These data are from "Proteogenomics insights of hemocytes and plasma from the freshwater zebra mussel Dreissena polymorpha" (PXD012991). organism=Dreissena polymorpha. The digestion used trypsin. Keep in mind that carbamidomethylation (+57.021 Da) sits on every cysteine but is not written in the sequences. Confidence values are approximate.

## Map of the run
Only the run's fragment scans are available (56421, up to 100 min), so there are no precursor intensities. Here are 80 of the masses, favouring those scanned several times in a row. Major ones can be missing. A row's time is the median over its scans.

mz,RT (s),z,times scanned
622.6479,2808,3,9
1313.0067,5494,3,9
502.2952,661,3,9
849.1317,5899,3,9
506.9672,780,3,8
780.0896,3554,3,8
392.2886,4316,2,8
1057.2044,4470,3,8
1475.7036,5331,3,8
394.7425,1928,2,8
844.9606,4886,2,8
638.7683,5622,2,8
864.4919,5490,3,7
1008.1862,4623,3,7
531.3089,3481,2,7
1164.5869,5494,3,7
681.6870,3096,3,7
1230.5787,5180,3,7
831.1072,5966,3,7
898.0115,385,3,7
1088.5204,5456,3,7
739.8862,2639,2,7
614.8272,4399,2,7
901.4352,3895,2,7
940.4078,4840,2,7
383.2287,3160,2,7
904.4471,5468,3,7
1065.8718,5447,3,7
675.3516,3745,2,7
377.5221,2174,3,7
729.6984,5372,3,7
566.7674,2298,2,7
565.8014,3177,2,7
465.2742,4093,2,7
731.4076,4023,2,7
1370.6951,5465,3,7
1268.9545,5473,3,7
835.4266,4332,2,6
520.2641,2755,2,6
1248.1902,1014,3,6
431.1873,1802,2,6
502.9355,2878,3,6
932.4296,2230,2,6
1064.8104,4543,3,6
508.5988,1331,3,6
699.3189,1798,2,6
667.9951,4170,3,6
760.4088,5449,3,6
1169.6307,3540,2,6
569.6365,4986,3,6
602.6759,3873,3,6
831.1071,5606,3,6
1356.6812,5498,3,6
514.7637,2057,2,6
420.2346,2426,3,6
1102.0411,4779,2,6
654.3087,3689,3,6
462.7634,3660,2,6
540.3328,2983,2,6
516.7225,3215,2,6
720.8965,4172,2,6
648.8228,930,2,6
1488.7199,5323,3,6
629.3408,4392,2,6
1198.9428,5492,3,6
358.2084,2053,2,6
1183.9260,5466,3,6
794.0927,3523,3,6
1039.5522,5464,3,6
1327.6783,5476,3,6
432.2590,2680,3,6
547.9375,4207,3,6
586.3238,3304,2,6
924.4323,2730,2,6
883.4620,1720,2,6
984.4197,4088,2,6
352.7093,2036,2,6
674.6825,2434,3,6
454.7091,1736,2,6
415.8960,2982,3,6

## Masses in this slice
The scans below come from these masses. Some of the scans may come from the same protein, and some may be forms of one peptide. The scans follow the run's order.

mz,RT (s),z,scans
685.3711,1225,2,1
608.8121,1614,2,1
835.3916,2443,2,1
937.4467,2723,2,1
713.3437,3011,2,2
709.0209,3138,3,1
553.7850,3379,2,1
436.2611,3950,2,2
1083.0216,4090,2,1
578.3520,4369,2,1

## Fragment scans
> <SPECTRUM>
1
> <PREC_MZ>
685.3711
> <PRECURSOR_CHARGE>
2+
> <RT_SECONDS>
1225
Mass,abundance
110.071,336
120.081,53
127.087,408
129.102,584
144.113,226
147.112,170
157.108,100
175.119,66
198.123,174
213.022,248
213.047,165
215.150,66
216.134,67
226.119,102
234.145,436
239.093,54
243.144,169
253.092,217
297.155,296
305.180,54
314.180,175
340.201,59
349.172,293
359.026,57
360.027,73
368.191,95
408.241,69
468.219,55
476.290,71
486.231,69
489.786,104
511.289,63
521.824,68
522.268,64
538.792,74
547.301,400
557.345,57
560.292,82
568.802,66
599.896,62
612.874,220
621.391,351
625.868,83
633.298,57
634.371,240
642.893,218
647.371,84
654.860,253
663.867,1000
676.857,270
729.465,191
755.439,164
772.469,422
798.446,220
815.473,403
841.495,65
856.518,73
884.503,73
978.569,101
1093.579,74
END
Assignments: 147.11: y1 +K | 234.15: y2 +S | 349.17: y3 +D | 486.23: y4 +H | 633.30: y5 +F | 884.50: b7 | 511.29: b8++ +H | 568.80: b9++ +D | 129.10: y1-H2O | 216.13: y2-H2O | 468.22: y4-H2O | 560.29: b9-NH3++ | 856.52: a7 | 676.86: prec-NH3++ | 110.07: imm. H | 120.08: imm. F
Assignment: RPAIK[Carbamyl]QFHDSK
ID confidence: 70%
Source protein: 60S ribosomal protein L18a (DPMN_117837, A0A9D4GGG1), if the peptide is right

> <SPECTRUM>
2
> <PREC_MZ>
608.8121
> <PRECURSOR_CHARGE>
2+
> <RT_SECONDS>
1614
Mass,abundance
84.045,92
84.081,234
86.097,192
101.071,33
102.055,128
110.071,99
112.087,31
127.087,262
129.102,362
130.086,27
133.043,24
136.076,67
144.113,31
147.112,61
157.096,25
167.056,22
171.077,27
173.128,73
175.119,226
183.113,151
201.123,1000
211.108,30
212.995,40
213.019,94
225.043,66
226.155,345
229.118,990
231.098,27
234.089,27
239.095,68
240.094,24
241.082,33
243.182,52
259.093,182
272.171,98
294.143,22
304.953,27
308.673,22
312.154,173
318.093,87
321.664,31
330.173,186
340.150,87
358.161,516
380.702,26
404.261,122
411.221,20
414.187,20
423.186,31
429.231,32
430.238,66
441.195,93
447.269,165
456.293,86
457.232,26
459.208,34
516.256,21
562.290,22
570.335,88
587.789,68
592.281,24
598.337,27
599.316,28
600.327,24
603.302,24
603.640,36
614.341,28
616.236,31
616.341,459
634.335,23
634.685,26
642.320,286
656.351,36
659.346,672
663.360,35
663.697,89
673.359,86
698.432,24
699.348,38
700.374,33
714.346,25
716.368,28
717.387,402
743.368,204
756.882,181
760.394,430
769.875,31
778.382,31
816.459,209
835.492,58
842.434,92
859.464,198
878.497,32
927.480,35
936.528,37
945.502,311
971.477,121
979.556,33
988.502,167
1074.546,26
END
Assignments: 175.12: y1 +R | 447.27: y3 +K[Carbamyl]T | 562.29: y4 +D | 659.35: y5 +P | 330.17: y5++ | 760.39: y6 +T | 380.70: y6++ | 859.46: y7 +V | 430.24: y7++ | 988.50: y8 +E | 229.12: b2 +VE | 358.16: b3 +E | 457.23: b4 +V | 642.32: y5-NH3 | 321.66: y5-NH3++ | 743.37: y6-NH3 | 842.43: y7-NH3 | 971.48: y8-NH3 | 211.11: b2-H2O | 340.15: b3-H2O | 201.12: a2 | 429.23: a4 | 231.10: int(EE-CO) | 241.08: int(EE-H2O) | 259.09: int(EE) | 459.21: int(EEVT) | 84.05: imm. E-H2O | 102.06: imm. E | 112.09: imm. R-NH3
Assignment: VEEVTPDK[Carbamyl]TR
ID confidence: 80%
Source protein: 60S ribosomal protein L18a (DPMN_117837, A0A9D4GGG1), if the peptide is right

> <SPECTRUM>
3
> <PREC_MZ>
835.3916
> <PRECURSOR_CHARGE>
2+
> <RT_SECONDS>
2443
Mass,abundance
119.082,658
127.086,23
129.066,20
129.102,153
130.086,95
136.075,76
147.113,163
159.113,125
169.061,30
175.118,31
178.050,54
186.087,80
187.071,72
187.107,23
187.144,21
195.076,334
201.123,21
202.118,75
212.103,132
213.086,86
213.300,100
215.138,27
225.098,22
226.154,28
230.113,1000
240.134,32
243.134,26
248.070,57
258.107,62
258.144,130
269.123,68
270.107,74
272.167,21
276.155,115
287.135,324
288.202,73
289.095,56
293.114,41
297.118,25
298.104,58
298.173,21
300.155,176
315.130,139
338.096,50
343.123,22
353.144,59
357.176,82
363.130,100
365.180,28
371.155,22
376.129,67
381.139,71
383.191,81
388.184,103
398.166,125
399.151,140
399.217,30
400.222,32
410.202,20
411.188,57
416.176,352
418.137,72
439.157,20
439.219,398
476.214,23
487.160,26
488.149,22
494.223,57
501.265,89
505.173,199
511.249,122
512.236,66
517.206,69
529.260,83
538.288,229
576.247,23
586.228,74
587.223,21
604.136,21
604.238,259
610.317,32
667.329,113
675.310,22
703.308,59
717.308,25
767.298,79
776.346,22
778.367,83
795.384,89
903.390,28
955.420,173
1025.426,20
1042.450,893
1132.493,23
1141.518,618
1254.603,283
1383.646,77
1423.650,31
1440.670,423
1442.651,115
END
Assignments: 147.11: y1 +K | 276.16: y2 +E | 439.22: y3 +Y | 538.29: y4 +V | 667.33: y5 +E | 795.38: y6 +Q | 955.42: y7 +C | 1042.45: y8 +S | 1141.52: y9 +V | 1254.60: y10 +I | 1383.65: y11 +E | 1440.67: y12 +G | 230.11: b2 +TQ | 287.14: b3 +G | 416.18: b4 +E | 529.26: b5 +I | 1132.49: b10 | 129.10: y1-H2O | 130.09: y1-NH3 | 258.14: y2-H2O | 778.37: y6-NH3 | 1025.43: y8-NH3 | 1423.65: y12-NH3 | 776.35: y13-NH3++ | 212.10: b2-H2O | 213.09: b2-NH3 | 269.12: b3-H2O | 270.11: b3-NH3 | 398.17: b4-H2O | 399.15: b4-NH3 | 511.25: b5-H2O | 512.24: b5-NH3 | 610.32: b6-H2O | 202.12: a2 | 388.18: a4 | 501.27: a5 | 159.11: int(VS-CO) | 169.06: int(GE-H2O) | 186.09: int(QG) | 187.07: int(GE) | 187.11: int(VS) | 215.14: int(EI-CO) | 243.13: int(EI) | 248.07: int(SC) | 258.11: int(QE) | 289.10: int(CQ) | 293.11: int(YE) | 297.12: int(QGE-H2O) | 300.16: int(GEI) | 315.13: int(QGE) | 357.18: int(QEV) | 376.13: int(SCQ) | 418.14: int(CQE) | 505.17: int(SCQE) | 517.21: int(CQEV) | 136.08: imm. Y
Assignment: TQGEIVSCQEVYEK
ID confidence: 99%
Source protein: 60S ribosomal protein L18a (DPMN_117837, A0A9D4GGG1)

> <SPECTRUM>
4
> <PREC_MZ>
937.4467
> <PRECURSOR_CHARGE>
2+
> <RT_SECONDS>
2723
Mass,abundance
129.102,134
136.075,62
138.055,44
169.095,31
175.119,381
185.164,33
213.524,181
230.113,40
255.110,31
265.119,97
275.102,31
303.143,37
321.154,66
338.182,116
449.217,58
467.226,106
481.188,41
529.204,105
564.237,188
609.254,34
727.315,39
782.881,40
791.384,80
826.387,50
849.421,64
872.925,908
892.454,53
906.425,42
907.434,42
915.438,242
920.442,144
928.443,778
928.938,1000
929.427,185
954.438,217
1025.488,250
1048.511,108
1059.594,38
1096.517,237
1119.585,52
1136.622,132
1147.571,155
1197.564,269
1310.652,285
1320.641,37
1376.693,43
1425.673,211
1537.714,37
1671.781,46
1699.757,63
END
Assignments: 175.12: y1 +R | 338.18: y2 +Y | 727.32: y5 +TQC | 826.39: y6 +V | 954.44: y8 +GA | 1025.49: y9 +A | 1096.52: y10 +A | 1197.56: y11 +T | 1310.65: y12 +L | 1425.67: y13 +D | 791.38: y14++ +R | 872.93: y15++ +Y | 449.22: b3 +EYR | 564.24: b4 +D | 849.42: b7 +LTA | 920.44: b8 +A | 1048.51: b10 +GA | 1147.57: b11 +V | 1376.69: b13 +TQ | 1699.76: b15 +CY | 321.15: y2-NH3 | 481.19: y3-NH3 | 609.25: y4-NH3 | 782.88: y14-NH3++ | 275.10: b2-H2O | 265.12: a2 | 892.45: a8 | 1119.59: a11 | 1671.78: a15 | 928.44: prec-H2O++ | 928.94: prec-NH3++ | 230.11: int(TQ) | 136.08: imm. Y
Assignment: EYRDLTAAGAVTQCYR
ID confidence: 99%
Source protein: 60S ribosomal protein L18a (DPMN_117837, A0A9D4GGG1)

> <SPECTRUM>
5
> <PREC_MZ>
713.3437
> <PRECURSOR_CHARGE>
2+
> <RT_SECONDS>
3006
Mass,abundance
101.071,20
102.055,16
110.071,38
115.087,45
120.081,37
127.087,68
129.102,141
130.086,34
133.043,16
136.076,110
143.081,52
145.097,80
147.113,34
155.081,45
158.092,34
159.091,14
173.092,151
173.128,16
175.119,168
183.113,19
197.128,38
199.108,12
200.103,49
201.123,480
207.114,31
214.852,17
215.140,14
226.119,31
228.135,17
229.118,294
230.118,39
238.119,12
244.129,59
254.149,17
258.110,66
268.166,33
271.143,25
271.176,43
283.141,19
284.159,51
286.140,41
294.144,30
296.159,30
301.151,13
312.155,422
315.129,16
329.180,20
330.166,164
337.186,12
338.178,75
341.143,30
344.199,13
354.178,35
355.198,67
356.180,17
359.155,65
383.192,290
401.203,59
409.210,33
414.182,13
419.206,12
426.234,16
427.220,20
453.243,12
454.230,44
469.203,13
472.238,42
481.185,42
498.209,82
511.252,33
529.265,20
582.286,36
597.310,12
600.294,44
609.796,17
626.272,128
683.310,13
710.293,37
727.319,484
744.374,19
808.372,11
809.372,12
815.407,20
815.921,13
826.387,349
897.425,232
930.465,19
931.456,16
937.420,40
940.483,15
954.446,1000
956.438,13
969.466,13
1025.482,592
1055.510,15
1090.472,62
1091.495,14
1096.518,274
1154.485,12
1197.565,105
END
Relative to scan 4, the neutral mass is about 448.21 Da lighter. The peaks in common include scan 4's y1, y2, y5, y6, y8, y9, y10 and y11. Moved by the same mass: that scan's b8 to 472.24 (b5 here), b10 to 600.29 (b7 here).
Assignments: 175.12: y1 +R | 338.18: y2 +Y | 498.21: y3 +C | 626.27: y4 +Q | 727.32: y5 +T | 826.39: y6 +V | 897.43: y7 +A | 954.45: y8 +G | 1025.48: y9 +A | 1096.52: y10 +A | 1197.57: y11 +T | 229.12: b2 +DL | 330.17: b3 +T | 401.20: b4 +A | 472.24: b5 +A | 529.27: b6 +G | 600.29: b7 +A | 158.09: y1-NH3 | 481.19: y3-NH3 | 710.29: y5-NH3 | 808.37: y6-H2O | 937.42: y8-NH3 | 312.16: b3-H2O | 383.19: b4-H2O | 454.23: b5-H2O | 511.25: b6-H2O | 582.29: b7-H2O | 201.12: a2 | 115.09: int(AA-CO) | 143.08: int(AA) | 145.10: int(TA-CO) | 155.08: int(TA-H2O) | 173.09: int(TA) | 197.13: int(LT-H2O) | 200.10: int(AAG) | 215.14: int(LT) | 226.12: int(TAA-H2O) | 228.14: int(GAV) | 244.13: int(TAA) | 271.14: int(AAGA) | 301.15: int(TAAG) | 329.18: int(VTQ) | 101.07: imm. Q | 133.04: imm. C(cam) | 136.08: imm. Y
Assignment: DLTAAGAVTQCYR
ID confidence: 99%
Source protein: 60S ribosomal protein L18a (DPMN_117837, A0A9D4GGG1)

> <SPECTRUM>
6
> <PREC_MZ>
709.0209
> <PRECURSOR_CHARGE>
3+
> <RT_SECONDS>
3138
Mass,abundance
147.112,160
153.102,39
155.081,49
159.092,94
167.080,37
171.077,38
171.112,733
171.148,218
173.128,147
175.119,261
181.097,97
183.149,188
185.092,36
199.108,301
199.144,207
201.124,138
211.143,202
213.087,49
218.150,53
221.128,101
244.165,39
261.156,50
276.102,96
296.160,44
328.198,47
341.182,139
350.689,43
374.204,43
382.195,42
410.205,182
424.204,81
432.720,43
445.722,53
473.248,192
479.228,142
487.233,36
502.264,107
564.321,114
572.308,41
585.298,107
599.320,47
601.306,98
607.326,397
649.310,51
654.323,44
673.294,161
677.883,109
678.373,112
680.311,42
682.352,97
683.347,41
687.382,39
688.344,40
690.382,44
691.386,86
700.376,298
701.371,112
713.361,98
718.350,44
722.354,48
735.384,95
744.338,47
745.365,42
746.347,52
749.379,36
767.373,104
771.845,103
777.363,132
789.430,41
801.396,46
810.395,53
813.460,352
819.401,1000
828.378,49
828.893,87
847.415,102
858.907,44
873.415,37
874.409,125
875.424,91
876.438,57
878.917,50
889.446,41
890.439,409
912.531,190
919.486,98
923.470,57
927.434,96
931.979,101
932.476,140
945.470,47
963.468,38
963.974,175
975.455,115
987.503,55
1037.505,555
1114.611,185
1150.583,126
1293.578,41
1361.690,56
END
Assignments: 147.11: y1 +K | 218.15: y2 +A | 479.23: y4 +CT | 607.33: y5 +K | 722.35: y6 +D | 819.40: y7 +P | 410.21: y7++ | 890.44: y8 +A | 445.72: y8++ | 1037.51: y9 +F | 1150.58: y10 +I | 777.36: y13++ +QM[Oxidation]Q | 858.91: y14++ +Y | 963.97: y16++ +PL | 199.11: b2 +TP | 296.16: b3 +P | 572.31: b5 +LY | 975.46: b8 +QM[Oxidation]Q | 201.12: y2-NH3 | 801.40: y7-H2O | 873.42: y8-NH3 | 1361.69: y12-CH4SO | 931.98: y16-CH4SO++ | 181.10: b2-H2O | 682.35: b6-H2O | 683.35: b6-NH3 | 171.11: a2 | 183.15: int(PL-CO) | 185.09: int(PD-CO) | 211.14: int(PL) | 213.09: int(PD) | 276.10: int(QM[Oxidation]) | 341.18: int(PDK) | 374.20: int(PLY) | 502.26: int(PLYQ) | 599.32: int(PPLYQ) | 673.29: int(PDKCTA) | 932.48: y16-CH4SO++ iso1
Assignment: TPPLYQM[Oxidation]QIFAPDKCTAK
ID confidence: 99%
Source protein: 60S ribosomal protein L18a (DPMN_117837, A0A9D4GGG1)

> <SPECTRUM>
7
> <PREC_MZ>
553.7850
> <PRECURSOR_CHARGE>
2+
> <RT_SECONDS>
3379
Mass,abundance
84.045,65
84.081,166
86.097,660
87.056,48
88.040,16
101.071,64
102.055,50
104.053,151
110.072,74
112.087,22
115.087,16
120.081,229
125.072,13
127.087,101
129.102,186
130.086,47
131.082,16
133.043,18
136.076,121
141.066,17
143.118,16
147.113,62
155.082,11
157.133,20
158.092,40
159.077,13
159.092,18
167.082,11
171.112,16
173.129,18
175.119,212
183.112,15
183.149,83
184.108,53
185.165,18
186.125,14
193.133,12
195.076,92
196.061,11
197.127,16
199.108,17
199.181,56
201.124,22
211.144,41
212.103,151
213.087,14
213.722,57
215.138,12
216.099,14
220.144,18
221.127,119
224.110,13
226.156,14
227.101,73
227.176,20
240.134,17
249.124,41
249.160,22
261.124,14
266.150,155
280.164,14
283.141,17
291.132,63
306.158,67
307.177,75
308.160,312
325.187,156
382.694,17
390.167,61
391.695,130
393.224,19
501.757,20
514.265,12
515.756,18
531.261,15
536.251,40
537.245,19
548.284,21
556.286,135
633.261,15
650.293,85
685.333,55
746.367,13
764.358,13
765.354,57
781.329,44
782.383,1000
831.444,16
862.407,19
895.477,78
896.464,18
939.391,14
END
Assignments: 175.12: y1 +R | 393.22: y3 +FA | 556.29: y4 +Y | 685.33: y5 +E | 782.38: y6 +P | 391.70: y6++ | 212.10: b2 +NP | 325.19: b3 +L | 158.09: y1-NH3 | 765.35: y6-NH3 | 382.69: y6-H2O++ | 195.08: b2-NH3 | 307.18: b3-H2O | 308.16: b3-NH3 | 87.06: a1 | 184.11: a2 | 183.15: int(PL-CO) | 199.11: int(PE-CO) | 211.14: int(PL) | 227.10: int(PE) | 390.17: int(PEY) | 84.05: imm. E-H2O | 86.10: imm. L/I | 102.06: imm. E | 112.09: imm. R-NH3 | 120.08: imm. F | 136.08: imm. Y
Assignment: NPLPEYFAR
ID confidence: 99%
Source protein: AMP deaminase (DPMN_078197, A0A9D3YM92)

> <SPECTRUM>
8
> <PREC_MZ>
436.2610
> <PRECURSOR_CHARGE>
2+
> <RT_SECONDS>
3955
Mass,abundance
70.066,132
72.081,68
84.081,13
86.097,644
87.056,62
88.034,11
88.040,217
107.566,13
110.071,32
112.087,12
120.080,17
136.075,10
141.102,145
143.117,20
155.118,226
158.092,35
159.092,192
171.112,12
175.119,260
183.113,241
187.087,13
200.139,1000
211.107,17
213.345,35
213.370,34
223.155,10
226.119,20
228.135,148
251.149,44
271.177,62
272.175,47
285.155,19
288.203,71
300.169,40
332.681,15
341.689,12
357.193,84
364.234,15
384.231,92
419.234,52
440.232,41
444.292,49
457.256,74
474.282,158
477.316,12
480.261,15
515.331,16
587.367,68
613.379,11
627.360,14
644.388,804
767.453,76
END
Assignments: 175.12: y1 +R | 288.20: y2 +L | 474.28: y3 +W | 587.37: y4 +I | 644.39: y5 +G | 228.14: b2 +NI | 285.16: b3 +G | 158.09: y1-NH3 | 271.18: y2-NH3 | 457.26: y3-NH3 | 627.36: y5-NH3 | 211.11: b2-NH3 | 87.06: a1 | 200.14: a2 | 143.12: int(IG-CO) | 171.11: int(IG) | 272.18: int(IW-CO) | 300.17: int(IW) | 357.19: int(GIW) | 86.10: imm. L/I | 112.09: imm. R-NH3 | 159.09: imm. W
Assignment: NIGIWLR
ID confidence: 95%
Source protein: 60S ribosomal protein L18a (DPMN_117837, A0A9D4GGG1)
Probable second peptide in the scan: HLLLVDPAGIVR, 3+, precursor 434.93. Ions: 251.15: b2 | 364.23: b3 | 444.29: y4 | 477.32: b4 | 515.33: y5

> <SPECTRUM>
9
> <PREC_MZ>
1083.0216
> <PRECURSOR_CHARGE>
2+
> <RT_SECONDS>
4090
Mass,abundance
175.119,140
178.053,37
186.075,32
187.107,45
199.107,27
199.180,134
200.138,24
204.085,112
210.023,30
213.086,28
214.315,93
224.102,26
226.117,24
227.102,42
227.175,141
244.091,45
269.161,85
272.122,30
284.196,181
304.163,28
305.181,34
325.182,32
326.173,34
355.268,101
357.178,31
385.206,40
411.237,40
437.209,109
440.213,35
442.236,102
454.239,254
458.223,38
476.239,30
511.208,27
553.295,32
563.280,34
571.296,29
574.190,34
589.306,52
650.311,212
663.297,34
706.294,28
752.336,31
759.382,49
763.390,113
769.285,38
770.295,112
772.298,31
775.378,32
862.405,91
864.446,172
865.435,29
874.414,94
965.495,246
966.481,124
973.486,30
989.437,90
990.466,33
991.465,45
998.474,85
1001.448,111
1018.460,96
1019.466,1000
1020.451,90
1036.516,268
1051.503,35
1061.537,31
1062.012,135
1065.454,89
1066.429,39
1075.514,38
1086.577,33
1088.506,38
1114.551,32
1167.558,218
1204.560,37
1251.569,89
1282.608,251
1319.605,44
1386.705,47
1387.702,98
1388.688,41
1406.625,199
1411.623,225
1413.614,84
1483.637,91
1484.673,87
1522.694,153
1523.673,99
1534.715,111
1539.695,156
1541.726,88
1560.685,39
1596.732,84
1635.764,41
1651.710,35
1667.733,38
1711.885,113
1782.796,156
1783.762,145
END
Assignments: 175.12: y1 +R | 304.16: y2 +E | 476.24: y4 +TA | 563.28: y5 +S | 650.31: y6 +S | 763.39: y7 +L | 864.45: y8 +T | 965.50: y9 +T | 1036.52: y10 +A | 1167.56: y11 +M | 1282.61: y12 +D | 1411.62: y13 +E | 1539.70: y14 +Q | 1667.73: y15 +Q | 1782.80: y16 +D | 227.18: b2 +LL | 284.20: b3 +G | 998.47: b9 | 1522.69: y14-NH3 | 865.44: b8-H2O | 199.18: a2 | 272.12: int(GVD) | 385.21: int(LGVD)
Assignment: LLGVDQQEDMATTLSSTAER
ID confidence: 99%
Source protein: WAPL domain-containing protein (DPMN_024445, A0A9D4LMG9)

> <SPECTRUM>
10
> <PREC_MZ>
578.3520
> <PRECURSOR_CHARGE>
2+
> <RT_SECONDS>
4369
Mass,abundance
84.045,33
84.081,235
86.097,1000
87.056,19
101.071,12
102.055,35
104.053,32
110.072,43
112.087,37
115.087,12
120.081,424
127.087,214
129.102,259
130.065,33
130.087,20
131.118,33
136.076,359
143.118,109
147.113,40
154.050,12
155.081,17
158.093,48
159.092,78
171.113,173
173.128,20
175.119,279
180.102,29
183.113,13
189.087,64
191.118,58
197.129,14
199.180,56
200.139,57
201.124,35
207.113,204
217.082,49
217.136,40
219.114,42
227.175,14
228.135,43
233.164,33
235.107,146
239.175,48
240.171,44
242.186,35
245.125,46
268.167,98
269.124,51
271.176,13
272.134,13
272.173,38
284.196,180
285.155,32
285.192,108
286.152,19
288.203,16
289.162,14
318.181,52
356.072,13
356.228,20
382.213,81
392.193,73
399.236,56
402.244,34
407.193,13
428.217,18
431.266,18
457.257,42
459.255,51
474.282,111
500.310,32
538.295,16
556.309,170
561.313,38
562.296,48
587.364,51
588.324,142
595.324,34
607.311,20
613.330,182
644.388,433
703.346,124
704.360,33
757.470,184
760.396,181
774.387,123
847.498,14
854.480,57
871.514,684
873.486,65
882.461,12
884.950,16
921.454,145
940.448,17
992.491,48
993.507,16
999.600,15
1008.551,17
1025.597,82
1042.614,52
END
Relative to scan 8, this peptide measures about 284.18 Da heavier. The peaks in common include scan 8's y1, y2, y3, y4 and y5.
Assignments: 175.12: y1 +R | 288.20: y2 +L | 474.28: y3 +W | 587.36: y4 +I | 644.39: y5 +G | 757.47: y6 +I | 871.51: y7 +N | 1042.61: y8 +K[Carbamyl] | 285.19: b2 +IK[Carbamyl] | 399.24: b3 +N | 158.09: y1-NH3 | 271.18: y2-NH3 | 457.26: y3-NH3 | 854.48: y7-NH3 | 1025.60: y8-NH3 | 268.17: b2-NH3 | 382.21: b3-NH3 | 284.20: int(IGI) | 285.16: int(NIG) | 86.10: imm. L/I | 87.06: imm. N | 112.09: imm. R-NH3 | 159.09: imm. W
Assignment: IK[Carbamyl]NIGIWLR
ID confidence: 85%
Source protein: 60S ribosomal protein L18a (DPMN_117837, A0A9D4GGG1)

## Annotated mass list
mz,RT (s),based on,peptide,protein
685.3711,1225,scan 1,RPAIK[Carbamyl]QFHDSK (uncertain),"60S ribosomal protein L18a (A0A9D4GGG1), if the peptide is right"
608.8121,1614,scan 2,VEEVTPDK[Carbamyl]TR (uncertain),"60S ribosomal protein L18a (A0A9D4GGG1), if the peptide is right"
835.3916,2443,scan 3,TQGEIVSCQEVYEK,60S ribosomal protein L18a (A0A9D4GGG1)
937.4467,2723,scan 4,EYRDLTAAGAVTQCYR,60S ribosomal protein L18a (A0A9D4GGG1)
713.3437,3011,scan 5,DLTAAGAVTQCYR,60S ribosomal protein L18a (A0A9D4GGG1)
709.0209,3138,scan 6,TPPLYQM[Oxidation]QIFAPDKCTAK,60S ribosomal protein L18a (A0A9D4GGG1)
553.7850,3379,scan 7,NPLPEYFAR,AMP deaminase (A0A9D3YM92)
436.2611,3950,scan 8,NIGIWLR,60S ribosomal protein L18a (A0A9D4GGG1)
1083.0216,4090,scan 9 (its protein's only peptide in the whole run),LLGVDQQEDMATTLSSTAER,WAPL domain-containing protein (A0A9D4LMG9) (rests on one peptide)
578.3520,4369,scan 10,IK[Carbamyl]NIGIWLR,60S ribosomal protein L18a (A0A9D4GGG1)

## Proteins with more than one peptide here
- Scans 3, 4, 5, 6, 8 and 10: 6 peptides of 60S ribosomal protein L18a (DPMN_117837, A0A9D4GGG1). These scans cover residues 24-41, 57-70, 75-83 and 96-111 of its 176 residues. Scans 1 and 2 may belong here too.